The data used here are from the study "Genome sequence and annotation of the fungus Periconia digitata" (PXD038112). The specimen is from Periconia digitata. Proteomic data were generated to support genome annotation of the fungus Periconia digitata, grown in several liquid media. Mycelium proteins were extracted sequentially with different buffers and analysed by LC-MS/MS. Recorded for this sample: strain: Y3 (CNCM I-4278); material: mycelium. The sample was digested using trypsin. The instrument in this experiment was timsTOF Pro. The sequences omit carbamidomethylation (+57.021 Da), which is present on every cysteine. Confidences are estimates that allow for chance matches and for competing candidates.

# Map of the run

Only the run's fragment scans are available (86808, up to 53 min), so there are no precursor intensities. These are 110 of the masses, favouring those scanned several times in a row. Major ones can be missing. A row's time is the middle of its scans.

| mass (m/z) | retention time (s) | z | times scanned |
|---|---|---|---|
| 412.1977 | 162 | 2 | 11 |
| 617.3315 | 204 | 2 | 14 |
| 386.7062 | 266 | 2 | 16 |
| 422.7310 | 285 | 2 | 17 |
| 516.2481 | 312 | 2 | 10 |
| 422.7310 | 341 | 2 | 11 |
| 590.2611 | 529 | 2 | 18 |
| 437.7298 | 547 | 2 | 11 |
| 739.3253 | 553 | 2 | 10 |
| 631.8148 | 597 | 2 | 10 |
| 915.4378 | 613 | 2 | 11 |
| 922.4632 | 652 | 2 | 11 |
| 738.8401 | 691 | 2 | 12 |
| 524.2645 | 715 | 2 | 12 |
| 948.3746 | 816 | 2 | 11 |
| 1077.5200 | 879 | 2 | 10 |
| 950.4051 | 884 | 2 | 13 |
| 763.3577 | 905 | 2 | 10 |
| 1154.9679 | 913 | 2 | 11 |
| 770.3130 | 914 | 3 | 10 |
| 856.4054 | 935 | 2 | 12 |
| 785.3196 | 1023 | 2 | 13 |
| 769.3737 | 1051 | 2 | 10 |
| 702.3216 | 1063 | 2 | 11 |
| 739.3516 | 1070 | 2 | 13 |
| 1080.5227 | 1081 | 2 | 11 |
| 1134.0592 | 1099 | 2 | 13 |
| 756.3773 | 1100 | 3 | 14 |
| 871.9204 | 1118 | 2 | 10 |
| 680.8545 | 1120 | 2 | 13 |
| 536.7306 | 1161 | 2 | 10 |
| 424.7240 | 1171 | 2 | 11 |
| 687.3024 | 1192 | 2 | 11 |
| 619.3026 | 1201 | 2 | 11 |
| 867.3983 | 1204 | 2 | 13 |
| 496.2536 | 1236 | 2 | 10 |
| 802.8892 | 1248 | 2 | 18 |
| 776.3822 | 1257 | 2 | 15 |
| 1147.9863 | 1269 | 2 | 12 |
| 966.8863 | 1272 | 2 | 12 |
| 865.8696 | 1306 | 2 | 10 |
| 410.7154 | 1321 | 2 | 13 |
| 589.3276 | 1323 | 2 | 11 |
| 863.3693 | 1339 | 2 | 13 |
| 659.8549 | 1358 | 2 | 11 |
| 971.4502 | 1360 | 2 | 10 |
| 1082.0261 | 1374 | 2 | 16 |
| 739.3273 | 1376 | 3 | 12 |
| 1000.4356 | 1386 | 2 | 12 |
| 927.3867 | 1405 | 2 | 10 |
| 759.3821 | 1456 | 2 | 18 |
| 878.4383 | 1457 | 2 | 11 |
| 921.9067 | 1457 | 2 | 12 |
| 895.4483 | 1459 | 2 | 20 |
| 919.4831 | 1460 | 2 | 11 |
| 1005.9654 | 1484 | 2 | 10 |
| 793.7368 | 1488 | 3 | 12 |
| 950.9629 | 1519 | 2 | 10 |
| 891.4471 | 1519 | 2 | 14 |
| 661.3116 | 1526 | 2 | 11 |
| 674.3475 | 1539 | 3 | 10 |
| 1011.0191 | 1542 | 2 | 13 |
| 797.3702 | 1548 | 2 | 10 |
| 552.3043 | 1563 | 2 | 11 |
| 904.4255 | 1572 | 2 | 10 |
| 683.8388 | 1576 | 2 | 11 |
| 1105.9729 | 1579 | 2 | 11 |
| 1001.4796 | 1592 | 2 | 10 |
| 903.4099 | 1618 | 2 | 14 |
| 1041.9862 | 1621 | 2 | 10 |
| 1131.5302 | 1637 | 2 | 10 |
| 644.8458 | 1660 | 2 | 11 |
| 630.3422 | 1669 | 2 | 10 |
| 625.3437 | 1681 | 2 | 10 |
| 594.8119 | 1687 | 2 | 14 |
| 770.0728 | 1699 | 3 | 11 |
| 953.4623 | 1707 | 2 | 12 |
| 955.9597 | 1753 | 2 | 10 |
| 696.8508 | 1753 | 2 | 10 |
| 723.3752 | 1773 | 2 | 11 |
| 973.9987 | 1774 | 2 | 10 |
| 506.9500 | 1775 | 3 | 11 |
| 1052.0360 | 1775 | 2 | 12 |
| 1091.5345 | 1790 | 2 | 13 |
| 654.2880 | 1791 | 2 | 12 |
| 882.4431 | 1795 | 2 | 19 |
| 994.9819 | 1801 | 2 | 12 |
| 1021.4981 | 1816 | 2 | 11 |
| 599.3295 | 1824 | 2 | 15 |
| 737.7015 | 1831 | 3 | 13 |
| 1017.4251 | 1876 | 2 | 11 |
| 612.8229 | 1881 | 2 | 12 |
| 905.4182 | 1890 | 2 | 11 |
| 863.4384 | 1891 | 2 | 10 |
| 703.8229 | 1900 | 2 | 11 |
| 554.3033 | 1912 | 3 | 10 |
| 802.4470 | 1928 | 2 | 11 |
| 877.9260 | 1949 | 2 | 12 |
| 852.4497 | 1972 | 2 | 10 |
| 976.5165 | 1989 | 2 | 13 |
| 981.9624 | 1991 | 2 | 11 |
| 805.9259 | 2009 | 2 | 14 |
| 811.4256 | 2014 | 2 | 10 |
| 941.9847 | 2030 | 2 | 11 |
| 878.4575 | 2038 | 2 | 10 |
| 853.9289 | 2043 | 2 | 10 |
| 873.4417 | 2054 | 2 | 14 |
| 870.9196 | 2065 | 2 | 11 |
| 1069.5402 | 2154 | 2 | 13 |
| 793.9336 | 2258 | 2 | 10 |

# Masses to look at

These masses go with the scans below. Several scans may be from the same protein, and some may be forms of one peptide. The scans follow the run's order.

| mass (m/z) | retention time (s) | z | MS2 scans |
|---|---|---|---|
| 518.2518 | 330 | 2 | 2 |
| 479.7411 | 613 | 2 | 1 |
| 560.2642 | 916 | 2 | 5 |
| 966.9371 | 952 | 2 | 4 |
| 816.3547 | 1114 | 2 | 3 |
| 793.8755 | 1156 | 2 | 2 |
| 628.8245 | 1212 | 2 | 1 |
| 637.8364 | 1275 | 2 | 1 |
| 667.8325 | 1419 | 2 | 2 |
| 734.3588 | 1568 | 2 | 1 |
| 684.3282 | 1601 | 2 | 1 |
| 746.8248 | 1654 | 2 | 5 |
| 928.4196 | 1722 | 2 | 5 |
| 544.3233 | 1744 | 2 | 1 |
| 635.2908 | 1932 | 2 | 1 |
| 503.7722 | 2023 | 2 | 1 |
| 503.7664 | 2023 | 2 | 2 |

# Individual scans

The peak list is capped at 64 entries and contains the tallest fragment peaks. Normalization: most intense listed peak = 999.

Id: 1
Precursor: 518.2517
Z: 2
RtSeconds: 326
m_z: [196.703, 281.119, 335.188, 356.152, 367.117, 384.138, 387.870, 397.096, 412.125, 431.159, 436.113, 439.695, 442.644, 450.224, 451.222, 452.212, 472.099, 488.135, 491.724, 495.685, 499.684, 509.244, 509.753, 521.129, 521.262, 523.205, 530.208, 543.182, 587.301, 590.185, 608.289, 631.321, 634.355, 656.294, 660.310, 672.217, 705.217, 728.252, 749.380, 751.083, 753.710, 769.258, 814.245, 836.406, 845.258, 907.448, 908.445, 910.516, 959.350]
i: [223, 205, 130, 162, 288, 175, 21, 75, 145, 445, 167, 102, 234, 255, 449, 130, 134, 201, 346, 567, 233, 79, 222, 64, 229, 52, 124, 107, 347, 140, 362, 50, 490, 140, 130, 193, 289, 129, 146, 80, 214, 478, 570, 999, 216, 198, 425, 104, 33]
Assignment: QASDLASTSR
Chance of being right: 99%
Protein: PCI domain-containing protein (PDIGIT_LOCUS8733, A0A9W4UFS5)
Peak annotations:
| m/z | ion |
|---|---|
| 450.224 | y4 |
| 521.262 | y5 |
| 634.355 | y6 |
| 749.380 | y7 |
| 836.406 | y8 |
| 907.448 | y9 |
| 656.294 | b7-NH3 |
| 509.244 | precursor-H2O^2 |
| 509.753 | precursor-NH3^2 |

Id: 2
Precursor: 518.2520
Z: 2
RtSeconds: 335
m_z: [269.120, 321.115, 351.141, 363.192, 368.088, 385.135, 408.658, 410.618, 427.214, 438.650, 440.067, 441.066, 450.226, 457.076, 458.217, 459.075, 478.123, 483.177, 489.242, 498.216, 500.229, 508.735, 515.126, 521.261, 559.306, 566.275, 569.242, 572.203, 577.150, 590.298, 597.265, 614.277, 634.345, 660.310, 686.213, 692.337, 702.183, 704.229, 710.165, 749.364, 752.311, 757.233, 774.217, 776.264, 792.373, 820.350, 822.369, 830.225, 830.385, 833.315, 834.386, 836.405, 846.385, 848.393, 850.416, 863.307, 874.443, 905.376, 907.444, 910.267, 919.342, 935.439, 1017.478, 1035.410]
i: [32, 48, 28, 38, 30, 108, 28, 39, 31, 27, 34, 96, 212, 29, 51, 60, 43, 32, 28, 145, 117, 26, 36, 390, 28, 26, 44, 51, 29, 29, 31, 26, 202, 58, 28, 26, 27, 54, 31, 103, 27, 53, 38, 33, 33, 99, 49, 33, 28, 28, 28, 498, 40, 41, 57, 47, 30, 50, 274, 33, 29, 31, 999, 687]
Same precursor as scan 1 and at about the same time. The peaks in common include that scan's y4, y5, y6, y7, y8 and y9.
Assignment: QASDLASTSR
Chance of being right: 99%
Protein: PCI domain-containing protein (PDIGIT_LOCUS8733, A0A9W4UFS5)
Peak annotations:
| m/z | ion |
|---|---|
| 363.192 | y3 |
| 450.226 | y4 |
| 521.261 | y5 |
| 634.345 | y6 |
| 749.364 | y7 |
| 836.405 | y8 |
| 907.444 | y9 |
| 269.120 | b3-H2O |
| 385.135 | b4-NH3 |
| 498.216 | b5-NH3 |
| 569.242 | b6-NH3 |

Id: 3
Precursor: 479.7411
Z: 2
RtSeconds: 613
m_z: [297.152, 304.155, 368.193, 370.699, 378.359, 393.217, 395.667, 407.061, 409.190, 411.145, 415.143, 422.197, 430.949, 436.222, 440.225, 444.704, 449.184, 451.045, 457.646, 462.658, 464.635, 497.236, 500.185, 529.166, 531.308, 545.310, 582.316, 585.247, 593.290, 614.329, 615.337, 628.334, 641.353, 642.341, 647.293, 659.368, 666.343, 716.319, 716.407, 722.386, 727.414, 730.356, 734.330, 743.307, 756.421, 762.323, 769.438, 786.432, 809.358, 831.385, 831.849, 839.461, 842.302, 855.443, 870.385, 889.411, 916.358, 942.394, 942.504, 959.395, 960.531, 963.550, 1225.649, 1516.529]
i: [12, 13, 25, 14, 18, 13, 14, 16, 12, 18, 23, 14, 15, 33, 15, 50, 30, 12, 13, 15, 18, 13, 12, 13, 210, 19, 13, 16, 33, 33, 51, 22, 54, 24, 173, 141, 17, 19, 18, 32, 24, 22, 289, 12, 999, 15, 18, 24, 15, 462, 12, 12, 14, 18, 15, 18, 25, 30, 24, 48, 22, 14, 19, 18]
Assignment: SDPQAAIEK
Chance of being right: 60%
Protein: PCI domain-containing protein (PDIGIT_LOCUS8733, A0A9W4UFS5), if the peptide is right
Peak annotations:
| m/z | ion |
|---|---|
| 531.308 | y5 |
| 659.368 | y6 |
| 756.421 | y7 |
| 436.222 | y8^2 |
| 641.353 | y6-H2O |
| 642.341 | y6-NH3 |
| 411.145 | b4-NH3 |
| 368.193 | internal-PQAA |

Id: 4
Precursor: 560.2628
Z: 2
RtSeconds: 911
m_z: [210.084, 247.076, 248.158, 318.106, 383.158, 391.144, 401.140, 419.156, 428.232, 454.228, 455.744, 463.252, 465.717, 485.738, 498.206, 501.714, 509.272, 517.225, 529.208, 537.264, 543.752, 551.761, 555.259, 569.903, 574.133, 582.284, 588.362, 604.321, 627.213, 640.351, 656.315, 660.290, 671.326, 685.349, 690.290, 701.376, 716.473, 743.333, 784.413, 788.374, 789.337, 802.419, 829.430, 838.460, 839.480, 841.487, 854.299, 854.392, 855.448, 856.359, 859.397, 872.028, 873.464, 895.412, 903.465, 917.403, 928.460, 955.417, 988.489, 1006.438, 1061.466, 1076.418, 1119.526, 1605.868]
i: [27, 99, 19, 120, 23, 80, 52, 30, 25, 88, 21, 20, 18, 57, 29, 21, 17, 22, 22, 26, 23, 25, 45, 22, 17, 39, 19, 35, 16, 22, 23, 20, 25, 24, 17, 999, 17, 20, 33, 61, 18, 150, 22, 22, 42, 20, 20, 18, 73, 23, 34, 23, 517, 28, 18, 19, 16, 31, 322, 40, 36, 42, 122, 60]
Assignment: MDATPNLETK
Chance of being right: 99%
Protein: PCI domain-containing protein (PDIGIT_LOCUS8733, A0A9W4UFS5)
Peak annotations:
| m/z | ion |
|---|---|
| 248.158 | y2 |
| 604.321 | y5 |
| 701.376 | y6 |
| 802.419 | y7 |
| 873.464 | y8 |
| 988.489 | y9 |
| 247.076 | b2 |
| 318.106 | b3 |
| 419.156 | b4 |
| 743.333 | b7 |
| 784.413 | y7-H2O |
| 855.448 | y8-H2O |
| 428.232 | y8-H2O^2 |
| 485.738 | y9-H2O^2 |
| 401.140 | b4-H2O |
| 498.206 | b5-H2O |
| 955.417 | b9-H2O |
| 551.761 | precursor-NH3^2 |
| 1119.526 | precursor |
| 454.228 | internal-PNLE |

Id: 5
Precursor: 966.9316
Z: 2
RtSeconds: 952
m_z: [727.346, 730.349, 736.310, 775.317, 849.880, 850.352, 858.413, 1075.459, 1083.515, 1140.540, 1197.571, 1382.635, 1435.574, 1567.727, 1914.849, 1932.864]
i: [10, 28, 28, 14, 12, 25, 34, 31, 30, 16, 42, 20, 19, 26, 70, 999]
Assignment: SFMGGAGGAGGPGAGAGAGQGGAGR
Chance of being right: 90%
Protein: STI1 domain-containing protein (PDIGIT_LOCUS1198, A0A9W4XDS8)
Peak annotations:
| m/z | ion |
|---|---|
| 730.349 | y9 |
| 858.413 | y11 |
| 1083.515 | y14 |
| 1140.540 | y15 |
| 1197.571 | y16 |
| 1382.635 | y19 |
| 727.346 | y20^2 |
| 1567.727 | y22 |
| 849.880 | y23^2 |
| 736.310 | b9 |
| 850.352 | b11 |
| 1075.459 | b14 |
| 775.317 | b10-H2O |
| 1932.864 | precursor |

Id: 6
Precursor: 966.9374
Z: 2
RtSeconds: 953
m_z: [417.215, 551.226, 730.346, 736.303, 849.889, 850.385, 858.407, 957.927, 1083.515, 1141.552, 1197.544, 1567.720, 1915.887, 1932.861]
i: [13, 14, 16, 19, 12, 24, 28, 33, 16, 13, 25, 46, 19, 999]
The same precursor as scan 5 and at about the same time. Shared peaks include scan 5's b9, y9, y11, y14, y22 and y23^2.
Assignment: SFMGGAGGAGGPGAGAGAGQGGAGR
Chance of being right: 90%
Protein: STI1 domain-containing protein (PDIGIT_LOCUS1198, A0A9W4XDS8)
Peak annotations:
| m/z | ion |
|---|---|
| 417.215 | y5 |
| 730.346 | y9 |
| 858.407 | y11 |
| 1083.515 | y14 |
| 1197.544 | y16 |
| 1567.720 | y22 |
| 849.889 | y23^2 |
| 551.226 | b6 |
| 736.303 | b9 |
| 957.927 | precursor-H2O^2 |
| 1932.861 | precursor |

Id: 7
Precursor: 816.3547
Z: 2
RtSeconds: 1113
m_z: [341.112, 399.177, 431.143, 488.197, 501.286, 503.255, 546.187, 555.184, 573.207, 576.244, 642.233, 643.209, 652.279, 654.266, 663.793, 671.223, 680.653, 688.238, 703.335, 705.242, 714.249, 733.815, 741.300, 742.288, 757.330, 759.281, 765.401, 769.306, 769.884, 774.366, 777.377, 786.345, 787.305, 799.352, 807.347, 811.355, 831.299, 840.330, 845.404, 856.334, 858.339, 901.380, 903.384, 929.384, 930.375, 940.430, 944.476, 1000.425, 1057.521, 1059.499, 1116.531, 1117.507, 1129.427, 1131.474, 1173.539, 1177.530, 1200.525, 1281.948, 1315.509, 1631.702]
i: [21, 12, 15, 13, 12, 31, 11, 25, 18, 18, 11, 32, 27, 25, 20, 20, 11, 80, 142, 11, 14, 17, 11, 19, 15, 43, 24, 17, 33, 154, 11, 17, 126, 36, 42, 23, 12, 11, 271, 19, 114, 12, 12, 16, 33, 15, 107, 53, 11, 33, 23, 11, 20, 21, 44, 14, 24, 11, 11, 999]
Assignment: VDDEGGDVAAAEADAAR
Chance of being right: 99%
Protein: STI1 domain-containing protein (PDIGIT_LOCUS1198, A0A9W4XDS8)
Peak annotations:
| m/z | ion |
|---|---|
| 503.255 | y5 |
| 703.335 | y7 |
| 774.366 | y8 |
| 845.404 | y9 |
| 944.476 | y10 |
| 1059.499 | y11 |
| 1116.531 | y12 |
| 1173.539 | y13 |
| 573.207 | b6 |
| 688.238 | b7 |
| 787.305 | b8 |
| 858.339 | b9 |
| 929.384 | b10 |
| 1000.425 | b11 |
| 1315.509 | b14 |
| 757.330 | y8-NH3 |
| 769.306 | b8-H2O |
| 840.330 | b9-H2O |
| 901.380 | a10 |
| 807.347 | precursor-H2O^2 |
| 1631.702 | precursor |

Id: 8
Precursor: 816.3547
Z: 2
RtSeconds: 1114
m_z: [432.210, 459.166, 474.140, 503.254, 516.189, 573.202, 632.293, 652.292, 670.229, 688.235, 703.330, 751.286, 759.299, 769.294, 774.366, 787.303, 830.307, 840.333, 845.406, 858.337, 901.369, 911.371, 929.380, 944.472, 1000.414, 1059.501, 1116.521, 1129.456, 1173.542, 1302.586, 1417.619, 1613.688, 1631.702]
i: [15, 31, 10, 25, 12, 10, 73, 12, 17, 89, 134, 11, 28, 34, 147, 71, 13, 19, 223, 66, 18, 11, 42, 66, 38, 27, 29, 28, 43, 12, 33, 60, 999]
The same precursor as scan 7 and at about the same time. Shared peaks include scan 7's y5, y7, y8, y9, y10, y11, y12 and y13.
Assignment: VDDEGGDVAAAEADAAR
Chance of being right: 99%
Protein: STI1 domain-containing protein (PDIGIT_LOCUS1198, A0A9W4XDS8)
Peak annotations:
| m/z | ion |
|---|---|
| 432.210 | y4 |
| 503.254 | y5 |
| 632.293 | y6 |
| 703.330 | y7 |
| 774.366 | y8 |
| 845.406 | y9 |
| 944.472 | y10 |
| 1059.501 | y11 |
| 1116.521 | y12 |
| 1173.542 | y13 |
| 1302.586 | y14 |
| 1417.619 | y15 |
| 459.166 | b4 |
| 516.189 | b5 |
| 688.235 | b7 |
| 787.303 | b8 |
| 858.337 | b9 |
| 929.380 | b10 |
| 1000.414 | b11 |
| 1129.456 | b12 |
| 670.229 | b7-H2O |
| 769.294 | b8-H2O |
| 840.333 | b9-H2O |
| 911.371 | b10-H2O |
| 1631.702 | precursor |

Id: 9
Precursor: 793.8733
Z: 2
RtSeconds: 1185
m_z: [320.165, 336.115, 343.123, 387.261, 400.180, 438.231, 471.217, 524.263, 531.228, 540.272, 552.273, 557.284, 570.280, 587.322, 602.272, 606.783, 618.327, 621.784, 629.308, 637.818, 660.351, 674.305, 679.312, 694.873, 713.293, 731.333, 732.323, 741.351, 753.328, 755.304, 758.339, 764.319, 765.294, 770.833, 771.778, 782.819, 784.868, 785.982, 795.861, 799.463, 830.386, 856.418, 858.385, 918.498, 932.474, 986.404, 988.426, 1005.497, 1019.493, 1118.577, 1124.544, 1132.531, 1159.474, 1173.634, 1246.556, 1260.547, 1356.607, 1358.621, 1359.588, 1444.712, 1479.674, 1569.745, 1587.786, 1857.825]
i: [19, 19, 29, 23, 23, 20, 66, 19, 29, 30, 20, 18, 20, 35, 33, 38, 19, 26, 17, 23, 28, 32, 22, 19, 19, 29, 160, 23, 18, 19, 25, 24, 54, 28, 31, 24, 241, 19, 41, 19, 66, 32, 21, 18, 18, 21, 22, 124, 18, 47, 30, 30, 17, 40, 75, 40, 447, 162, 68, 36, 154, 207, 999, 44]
Assignment: QVLDTEAVEEDPNK
Chance of being right: 70%
Protein: PCI domain-containing protein (PDIGIT_LOCUS8733, A0A9W4UFS5), if the peptide is right
Peak annotations:
| m/z | ion |
|---|---|
| 602.272 | y5 |
| 731.333 | y6 |
| 830.386 | y7 |
| 1246.556 | y11 |
| 557.284 | b5 |
| 438.231 | b4-H2O |
| 540.272 | b5-NH3 |
| 784.868 | precursor-H2O^2 |

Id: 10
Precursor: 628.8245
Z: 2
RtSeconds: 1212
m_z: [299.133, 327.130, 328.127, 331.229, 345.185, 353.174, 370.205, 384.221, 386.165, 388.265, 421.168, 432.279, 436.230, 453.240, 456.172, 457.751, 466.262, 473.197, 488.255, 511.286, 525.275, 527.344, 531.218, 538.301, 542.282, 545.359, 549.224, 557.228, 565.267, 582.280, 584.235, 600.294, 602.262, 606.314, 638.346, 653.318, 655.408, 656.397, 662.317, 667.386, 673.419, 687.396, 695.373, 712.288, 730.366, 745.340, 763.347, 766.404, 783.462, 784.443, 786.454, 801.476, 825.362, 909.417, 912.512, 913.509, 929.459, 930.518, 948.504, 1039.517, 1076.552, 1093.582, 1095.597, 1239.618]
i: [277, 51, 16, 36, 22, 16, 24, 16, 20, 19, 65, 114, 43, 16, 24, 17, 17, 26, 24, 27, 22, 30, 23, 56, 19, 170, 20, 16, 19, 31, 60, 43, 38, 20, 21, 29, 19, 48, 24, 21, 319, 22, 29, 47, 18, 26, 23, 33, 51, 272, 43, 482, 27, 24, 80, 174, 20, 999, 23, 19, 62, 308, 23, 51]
Assignment: YYEQQITLAK
Chance of being right: 99%
Protein: PCI domain-containing protein (PDIGIT_LOCUS8733, A0A9W4UFS5)
Peak annotations:
| m/z | ion |
|---|---|
| 331.229 | y3 |
| 432.279 | y4 |
| 545.359 | y5 |
| 673.419 | y6 |
| 801.476 | y7 |
| 930.518 | y8 |
| 1093.582 | y9 |
| 327.130 | b2 |
| 456.172 | b3 |
| 584.235 | b4 |
| 712.288 | b5 |
| 825.362 | b6 |
| 527.344 | y5-H2O |
| 655.408 | y6-H2O |
| 656.397 | y6-NH3 |
| 783.462 | y7-H2O |
| 784.443 | y7-NH3 |
| 912.512 | y8-H2O |
| 1076.552 | y9-NH3 |
| 299.133 | a2 |
| 370.205 | internal-QQI |
| 386.165 | internal-EQQ |
| 421.168 | internal-YEQ |
| 549.224 | internal-YEQQ |

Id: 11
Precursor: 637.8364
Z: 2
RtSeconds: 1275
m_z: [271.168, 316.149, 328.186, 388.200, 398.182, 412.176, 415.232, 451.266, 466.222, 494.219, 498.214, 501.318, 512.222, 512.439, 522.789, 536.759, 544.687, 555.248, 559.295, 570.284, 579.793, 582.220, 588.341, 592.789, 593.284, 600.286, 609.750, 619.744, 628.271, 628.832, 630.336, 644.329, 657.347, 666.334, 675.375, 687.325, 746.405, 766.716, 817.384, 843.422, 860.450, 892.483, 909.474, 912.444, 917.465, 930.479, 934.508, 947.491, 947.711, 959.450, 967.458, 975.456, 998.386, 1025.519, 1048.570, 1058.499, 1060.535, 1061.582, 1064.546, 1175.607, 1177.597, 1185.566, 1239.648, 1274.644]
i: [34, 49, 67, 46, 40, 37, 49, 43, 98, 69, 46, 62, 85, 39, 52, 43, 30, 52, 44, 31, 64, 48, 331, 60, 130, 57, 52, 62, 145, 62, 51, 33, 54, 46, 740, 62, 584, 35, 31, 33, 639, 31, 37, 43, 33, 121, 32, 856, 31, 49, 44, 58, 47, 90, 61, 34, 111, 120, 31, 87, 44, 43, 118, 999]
Assignment: VDISNASSAAALR
Chance of being right: 99%
Protein: mitogen-activated protein kinase (PDIGIT_LOCUS11555, A0A9W4UNW3)
Peak annotations:
| m/z | ion |
|---|---|
| 501.318 | y5 |
| 588.341 | y6 |
| 675.375 | y7 |
| 746.405 | y8 |
| 860.450 | y9 |
| 947.491 | y10 |
| 1175.607 | y12 |
| 328.186 | b3 |
| 600.286 | b6 |
| 687.325 | b7 |
| 843.422 | y9-NH3 |
| 930.479 | y10-NH3 |
| 579.793 | y12-NH3^2 |
| 628.832 | precursor-H2O^2 |
| 316.149 | internal-DIS |

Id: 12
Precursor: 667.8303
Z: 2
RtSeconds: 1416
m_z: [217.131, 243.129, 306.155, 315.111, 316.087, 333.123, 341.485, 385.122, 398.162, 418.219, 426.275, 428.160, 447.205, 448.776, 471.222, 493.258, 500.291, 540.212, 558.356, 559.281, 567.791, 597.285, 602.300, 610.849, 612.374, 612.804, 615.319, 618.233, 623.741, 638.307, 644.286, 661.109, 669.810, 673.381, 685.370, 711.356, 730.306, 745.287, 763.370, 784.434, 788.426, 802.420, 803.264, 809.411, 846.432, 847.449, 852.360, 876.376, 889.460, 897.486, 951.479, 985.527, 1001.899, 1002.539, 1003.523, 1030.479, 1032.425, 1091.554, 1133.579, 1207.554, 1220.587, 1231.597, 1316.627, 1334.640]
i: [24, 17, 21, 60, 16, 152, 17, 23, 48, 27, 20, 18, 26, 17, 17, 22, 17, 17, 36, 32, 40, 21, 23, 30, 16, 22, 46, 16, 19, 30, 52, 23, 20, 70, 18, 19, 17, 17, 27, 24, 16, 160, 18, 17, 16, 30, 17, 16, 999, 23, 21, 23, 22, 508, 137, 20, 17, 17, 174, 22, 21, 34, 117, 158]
Assignment: NSMISEDAQLVK
Chance of being right: 99%
Protein: PCI domain-containing protein (PDIGIT_LOCUS8733, A0A9W4UFS5)
Peak annotations:
| m/z | ion |
|---|---|
| 558.356 | y5 |
| 673.381 | y6 |
| 802.420 | y7 |
| 889.460 | y8 |
| 1002.539 | y9 |
| 1133.579 | y10 |
| 333.123 | b3 |
| 985.527 | y9-NH3 |
| 493.258 | y9-NH3^2 |
| 602.300 | y11-NH3^2 |
| 315.111 | b3-H2O |

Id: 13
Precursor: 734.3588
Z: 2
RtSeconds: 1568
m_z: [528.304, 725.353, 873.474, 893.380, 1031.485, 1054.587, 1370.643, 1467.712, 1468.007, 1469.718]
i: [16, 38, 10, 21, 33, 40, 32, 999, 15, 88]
Assignment: PPIEPEDDVTDLK
Chance of being right: 65%
Protein: PCI domain-containing protein (PDIGIT_LOCUS8733, A0A9W4UFS5), if the peptide is right
Peak annotations:
| m/z | ion |
|---|---|
| 1031.485 | y9 |
| 1370.643 | y12 |
| 893.380 | b8 |
| 725.353 | precursor-H2O^2 |
| 1467.712 | precursor |

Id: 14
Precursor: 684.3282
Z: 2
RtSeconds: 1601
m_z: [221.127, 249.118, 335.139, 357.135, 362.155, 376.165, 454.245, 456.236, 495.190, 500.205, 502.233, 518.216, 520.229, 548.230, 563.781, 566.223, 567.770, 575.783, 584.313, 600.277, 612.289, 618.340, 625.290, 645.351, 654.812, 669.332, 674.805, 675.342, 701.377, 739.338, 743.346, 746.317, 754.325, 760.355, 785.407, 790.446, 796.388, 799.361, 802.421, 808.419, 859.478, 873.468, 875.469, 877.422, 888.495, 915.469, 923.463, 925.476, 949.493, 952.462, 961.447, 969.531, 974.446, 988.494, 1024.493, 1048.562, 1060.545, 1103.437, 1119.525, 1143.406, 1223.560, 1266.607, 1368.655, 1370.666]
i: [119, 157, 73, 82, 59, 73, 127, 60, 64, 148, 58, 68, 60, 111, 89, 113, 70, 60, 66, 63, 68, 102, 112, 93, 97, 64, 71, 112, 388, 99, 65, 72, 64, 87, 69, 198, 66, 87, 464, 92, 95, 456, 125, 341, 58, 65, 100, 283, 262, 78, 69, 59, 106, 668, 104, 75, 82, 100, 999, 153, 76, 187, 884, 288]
Relative to scan 4, this peptide measures about 248.13 Da heavier. The peaks in common include scan 4's y6, y7, y8 and y9. Shifted by that mass: scan 4's b3 to 566.223 (b5 here).
Assignment: TFMDATPNLETK
Chance of being right: 99%
Protein: PCI domain-containing protein (PDIGIT_LOCUS8733, A0A9W4UFS5)
Peak annotations:
| m/z | ion |
|---|---|
| 701.377 | y6 |
| 802.421 | y7 |
| 873.468 | y8 |
| 988.494 | y9 |
| 1119.525 | y10 |
| 1266.607 | y11 |
| 495.190 | b4 |
| 566.223 | b5 |
| 785.407 | y7-NH3 |
| 625.290 | y11-NH3^2 |
| 362.155 | b3-H2O |
| 746.317 | b7-H2O |
| 974.446 | b9-NH3 |
| 221.127 | a2 |

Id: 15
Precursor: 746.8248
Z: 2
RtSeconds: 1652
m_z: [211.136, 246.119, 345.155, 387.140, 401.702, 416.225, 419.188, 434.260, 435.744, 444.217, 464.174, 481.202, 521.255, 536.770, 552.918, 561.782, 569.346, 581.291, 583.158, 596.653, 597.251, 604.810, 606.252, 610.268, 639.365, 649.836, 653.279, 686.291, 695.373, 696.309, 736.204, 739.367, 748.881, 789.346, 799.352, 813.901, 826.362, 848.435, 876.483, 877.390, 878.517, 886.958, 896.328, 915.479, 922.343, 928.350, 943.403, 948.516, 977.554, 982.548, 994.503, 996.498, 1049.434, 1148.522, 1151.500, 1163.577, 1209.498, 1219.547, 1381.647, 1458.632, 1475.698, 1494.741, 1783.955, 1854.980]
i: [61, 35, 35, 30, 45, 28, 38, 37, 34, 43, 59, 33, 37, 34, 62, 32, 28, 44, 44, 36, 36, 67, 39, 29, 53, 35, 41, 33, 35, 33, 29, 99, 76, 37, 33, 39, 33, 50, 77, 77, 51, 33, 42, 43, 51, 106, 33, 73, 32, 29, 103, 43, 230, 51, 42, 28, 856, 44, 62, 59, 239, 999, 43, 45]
Assignment: SWAVGDDLTEDER
Chance of being right: 90%
Protein: mitogen-activated protein kinase (PDIGIT_LOCUS11555, A0A9W4UNW3)
Peak annotations:
| m/z | ion |
|---|---|
| 419.188 | y3 |
| 877.390 | y7 |
| 1049.434 | y9 |
| 1148.522 | y10 |
| 1219.547 | y11 |
| 610.268 | y11^2 |
| 345.155 | b3 |
| 444.217 | b4 |
| 826.362 | b8-H2O |
| 246.119 | a2 |

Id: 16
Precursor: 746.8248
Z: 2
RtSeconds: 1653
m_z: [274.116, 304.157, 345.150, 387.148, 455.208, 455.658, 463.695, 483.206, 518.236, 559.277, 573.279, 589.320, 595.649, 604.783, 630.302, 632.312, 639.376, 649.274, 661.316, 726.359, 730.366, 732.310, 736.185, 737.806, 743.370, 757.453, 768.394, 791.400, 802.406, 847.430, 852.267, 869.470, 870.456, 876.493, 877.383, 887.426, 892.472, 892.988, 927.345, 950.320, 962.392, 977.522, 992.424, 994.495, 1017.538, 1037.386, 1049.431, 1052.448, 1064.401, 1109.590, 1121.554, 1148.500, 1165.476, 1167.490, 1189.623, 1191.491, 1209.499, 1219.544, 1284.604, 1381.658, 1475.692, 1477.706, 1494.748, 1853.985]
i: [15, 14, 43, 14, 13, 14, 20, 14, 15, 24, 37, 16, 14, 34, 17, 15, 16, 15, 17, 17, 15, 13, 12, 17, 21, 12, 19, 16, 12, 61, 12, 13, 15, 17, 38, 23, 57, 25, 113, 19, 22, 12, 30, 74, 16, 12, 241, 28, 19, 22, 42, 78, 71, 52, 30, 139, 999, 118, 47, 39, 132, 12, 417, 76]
The same precursor as scan 15 and at about the same time. Recurring here: scan 15's b3, y7, y9, y10 and y11.
Assignment: SWAVGDDLTEDER
Chance of being right: 99%
Protein: mitogen-activated protein kinase (PDIGIT_LOCUS11555, A0A9W4UNW3)
Peak annotations:
| m/z | ion |
|---|---|
| 304.157 | y2 |
| 649.274 | y5 |
| 877.383 | y7 |
| 992.424 | y8 |
| 1049.431 | y9 |
| 1148.500 | y10 |
| 1219.544 | y11 |
| 274.116 | b2 |
| 345.150 | b3 |

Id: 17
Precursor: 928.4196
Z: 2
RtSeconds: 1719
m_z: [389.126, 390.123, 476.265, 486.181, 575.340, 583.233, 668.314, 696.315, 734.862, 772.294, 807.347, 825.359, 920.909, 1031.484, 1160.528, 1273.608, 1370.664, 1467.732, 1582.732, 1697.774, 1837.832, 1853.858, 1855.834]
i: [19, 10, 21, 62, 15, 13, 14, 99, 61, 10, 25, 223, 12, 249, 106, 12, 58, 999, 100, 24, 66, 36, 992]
Assignment: SADDPPIEPEDDVTDLK
Chance of being right: 99%
Protein: PCI domain-containing protein (PDIGIT_LOCUS8733, A0A9W4UFS5)
Peak annotations:
| m/z | ion |
|---|---|
| 476.265 | y4 |
| 575.340 | y5 |
| 1031.484 | y9 |
| 1160.528 | y10 |
| 1273.608 | y11 |
| 1370.664 | y12 |
| 1467.732 | y13 |
| 1582.732 | y14 |
| 1697.774 | y15 |
| 389.126 | b4 |
| 486.181 | b5 |
| 583.233 | b6 |
| 696.315 | b7 |
| 825.359 | b8 |
| 807.347 | b8-H2O |
| 1855.834 | precursor |

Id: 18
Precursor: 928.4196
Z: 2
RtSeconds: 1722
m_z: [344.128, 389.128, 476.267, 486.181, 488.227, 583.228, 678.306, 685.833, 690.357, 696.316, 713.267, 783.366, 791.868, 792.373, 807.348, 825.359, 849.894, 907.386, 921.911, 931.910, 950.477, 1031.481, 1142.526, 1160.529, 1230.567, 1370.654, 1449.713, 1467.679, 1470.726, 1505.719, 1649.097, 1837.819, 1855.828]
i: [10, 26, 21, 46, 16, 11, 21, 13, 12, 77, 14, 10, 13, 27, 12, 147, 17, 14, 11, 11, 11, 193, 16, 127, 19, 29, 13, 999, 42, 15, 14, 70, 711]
The same precursor as scan 17 and at about the same time. The peaks in common include that scan's b5, b6, b7, b8, y4, y9, y10 and y12.
Assignment: SADDPPIEPEDDVTDLK
Chance of being right: 99%
Protein: PCI domain-containing protein (PDIGIT_LOCUS8733, A0A9W4UFS5)
Peak annotations:
| m/z | ion |
|---|---|
| 476.267 | y4 |
| 690.357 | y6 |
| 1031.481 | y9 |
| 1160.529 | y10 |
| 1370.654 | y12 |
| 685.833 | y12^2 |
| 791.868 | y14^2 |
| 389.128 | b4 |
| 486.181 | b5 |
| 583.228 | b6 |
| 696.316 | b7 |
| 825.359 | b8 |
| 1142.526 | y10-H2O |
| 1449.713 | y13-H2O |
| 783.366 | y14-NH3^2 |
| 678.306 | b7-H2O |
| 807.348 | b8-H2O |
| 1855.828 | precursor |

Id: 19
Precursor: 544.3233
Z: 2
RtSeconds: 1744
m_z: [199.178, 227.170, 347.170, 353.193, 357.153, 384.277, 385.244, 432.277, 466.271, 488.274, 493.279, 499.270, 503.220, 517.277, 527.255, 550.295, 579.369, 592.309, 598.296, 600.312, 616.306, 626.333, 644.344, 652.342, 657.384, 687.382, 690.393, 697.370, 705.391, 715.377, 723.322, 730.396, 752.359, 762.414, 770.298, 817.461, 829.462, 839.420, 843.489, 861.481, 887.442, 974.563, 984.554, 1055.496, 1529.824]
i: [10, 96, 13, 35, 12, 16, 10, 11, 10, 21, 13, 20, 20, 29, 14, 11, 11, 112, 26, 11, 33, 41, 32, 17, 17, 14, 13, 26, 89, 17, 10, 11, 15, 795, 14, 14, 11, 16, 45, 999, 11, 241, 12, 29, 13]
Assignment: ILVGICTIAK
Chance of being right: 99%
Protein: PCI domain-containing protein (PDIGIT_LOCUS8733, A0A9W4UFS5)
Peak annotations:
| m/z | ion |
|---|---|
| 432.277 | y4 |
| 592.309 | y5 |
| 705.391 | y6 |
| 762.414 | y7 |
| 861.481 | y8 |
| 974.563 | y9 |
| 687.382 | y6-H2O |
| 199.178 | a2 |

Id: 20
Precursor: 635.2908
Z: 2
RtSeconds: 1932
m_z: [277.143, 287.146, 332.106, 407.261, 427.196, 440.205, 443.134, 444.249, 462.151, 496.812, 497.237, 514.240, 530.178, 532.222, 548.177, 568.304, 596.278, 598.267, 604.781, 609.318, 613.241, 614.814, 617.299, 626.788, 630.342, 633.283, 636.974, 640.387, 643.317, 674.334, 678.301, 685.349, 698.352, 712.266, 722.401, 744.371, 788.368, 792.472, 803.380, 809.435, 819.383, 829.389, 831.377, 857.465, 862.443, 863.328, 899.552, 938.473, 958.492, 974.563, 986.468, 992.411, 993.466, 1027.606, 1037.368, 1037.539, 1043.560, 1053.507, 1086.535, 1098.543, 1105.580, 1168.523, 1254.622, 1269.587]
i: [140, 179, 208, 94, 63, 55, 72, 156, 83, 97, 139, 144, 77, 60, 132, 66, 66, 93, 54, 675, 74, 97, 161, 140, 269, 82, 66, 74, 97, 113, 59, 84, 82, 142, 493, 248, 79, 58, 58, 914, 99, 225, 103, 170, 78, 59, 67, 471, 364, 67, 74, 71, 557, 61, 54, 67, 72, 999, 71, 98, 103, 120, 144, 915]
Assignment: TDDESISDFLK
Chance of being right: 99%
Protein: Autophagy-related protein 13 (PDIGIT_LOCUS3397, A0A9W4U9X0)
Peak annotations:
| m/z | ion |
|---|---|
| 407.261 | y3 |
| 609.318 | y5 |
| 722.401 | y6 |
| 809.435 | y7 |
| 938.473 | y8 |
| 1053.507 | y9 |
| 1168.523 | y10 |
| 332.106 | b3 |
| 548.177 | b5 |
| 443.134 | b4-H2O |

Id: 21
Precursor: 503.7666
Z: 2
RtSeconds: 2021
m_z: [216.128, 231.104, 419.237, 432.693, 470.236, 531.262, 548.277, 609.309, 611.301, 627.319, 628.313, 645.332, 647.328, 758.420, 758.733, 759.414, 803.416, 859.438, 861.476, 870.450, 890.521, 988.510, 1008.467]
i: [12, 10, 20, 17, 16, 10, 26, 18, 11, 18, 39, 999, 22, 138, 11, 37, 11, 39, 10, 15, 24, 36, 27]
Assignment: FTIPELMR
Chance of being right: 99%
Protein: PCI domain-containing protein (PDIGIT_LOCUS8733, A0A9W4UFS5)
Peak annotations:
| m/z | ion |
|---|---|
| 419.237 | y3 |
| 548.277 | y4 |
| 645.332 | y5 |
| 758.420 | y6 |
| 531.262 | y4-NH3 |
| 627.319 | y5-H2O |
| 628.313 | y5-NH3 |

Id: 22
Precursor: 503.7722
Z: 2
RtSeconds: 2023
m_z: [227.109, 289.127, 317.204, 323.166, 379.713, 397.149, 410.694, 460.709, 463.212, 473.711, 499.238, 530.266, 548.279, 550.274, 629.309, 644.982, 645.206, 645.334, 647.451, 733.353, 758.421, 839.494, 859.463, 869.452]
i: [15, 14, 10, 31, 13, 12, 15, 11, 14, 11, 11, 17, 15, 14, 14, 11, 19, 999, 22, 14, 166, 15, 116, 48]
The same precursor as scan 21 and at about the same time. Recurring here: scan 21's y4, y5 and y6.
Assignment: FTIPELMR
Chance of being right: 99%
Protein: PCI domain-containing protein (PDIGIT_LOCUS8733, A0A9W4UFS5)
Peak annotations:
| m/z | ion |
|---|---|
| 548.279 | y4 |
| 645.334 | y5 |
| 323.166 | y5^2 |
| 758.421 | y6 |
| 379.713 | y6^2 |
| 859.463 | y7 |
| 289.127 | y2-NH3 |
| 530.266 | y4-H2O |

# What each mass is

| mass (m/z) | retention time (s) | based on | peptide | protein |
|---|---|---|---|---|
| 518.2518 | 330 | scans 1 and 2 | QASDLASTSR | PCI domain-containing protein (A0A9W4UFS5) |
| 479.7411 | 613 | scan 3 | SDPQAAIEK (uncertain) | PCI domain-containing protein (A0A9W4UFS5), if the peptide is right |
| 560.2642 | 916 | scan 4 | MDATPNLETK | PCI domain-containing protein (A0A9W4UFS5) |
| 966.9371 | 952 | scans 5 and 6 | SFMGGAGGAGGPGAGAGAGQGGAGR | STI1 domain-containing protein (A0A9W4XDS8) |
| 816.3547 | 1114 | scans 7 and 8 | VDDEGGDVAAAEADAAR | STI1 domain-containing protein (A0A9W4XDS8) |
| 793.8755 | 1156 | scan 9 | QVLDTEAVEEDPNK (uncertain) | PCI domain-containing protein (A0A9W4UFS5), if the peptide is right |
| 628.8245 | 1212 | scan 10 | YYEQQITLAK | PCI domain-containing protein (A0A9W4UFS5) |
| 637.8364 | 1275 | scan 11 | VDISNASSAAALR | mitogen-activated protein kinase (A0A9W4UNW3) |
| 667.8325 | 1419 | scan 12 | NSMISEDAQLVK | PCI domain-containing protein (A0A9W4UFS5) |
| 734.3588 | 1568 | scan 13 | PPIEPEDDVTDLK (uncertain) | PCI domain-containing protein (A0A9W4UFS5), if the peptide is right |
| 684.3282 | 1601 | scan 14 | TFMDATPNLETK | PCI domain-containing protein (A0A9W4UFS5) |
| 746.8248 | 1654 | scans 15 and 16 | SWAVGDDLTEDER | mitogen-activated protein kinase (A0A9W4UNW3) |
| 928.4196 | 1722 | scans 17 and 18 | SADDPPIEPEDDVTDLK | PCI domain-containing protein (A0A9W4UFS5) |
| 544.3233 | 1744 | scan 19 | ILVGICTIAK | PCI domain-containing protein (A0A9W4UFS5) |
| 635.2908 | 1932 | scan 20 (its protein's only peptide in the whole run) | TDDESISDFLK | Autophagy-related protein 13 (A0A9W4U9X0) (rests on one peptide) |
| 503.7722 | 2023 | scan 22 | FTIPELMR | PCI domain-containing protein (A0A9W4UFS5) |
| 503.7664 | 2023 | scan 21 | FTIPELMR | PCI domain-containing protein (A0A9W4UFS5) |

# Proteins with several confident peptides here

- Scans 1, 2, 4, 10, 12, 14, 17, 18, 19, 21 and 22: 8 peptides of PCI domain-containing protein (PDIGIT_LOCUS8733, A0A9W4UFS5). These scans cover residues 48-67, 102-113, 232-248, 251-260, 321-332 and 334-341 of its 495 residues. Scans 3, 9 and 13 may belong here too.
- Scans 5, 6, 7 and 8: 2 peptides of STI1 domain-containing protein (PDIGIT_LOCUS1198, A0A9W4XDS8). These scans cover residues 283-299 and 425-449 of its 453 residues.
- Scans 11, 15 and 16: 2 peptides of mitogen-activated protein kinase (PDIGIT_LOCUS11555, A0A9W4UNW3). These scans cover residues 743-755 and 899-911 of its 1774 residues.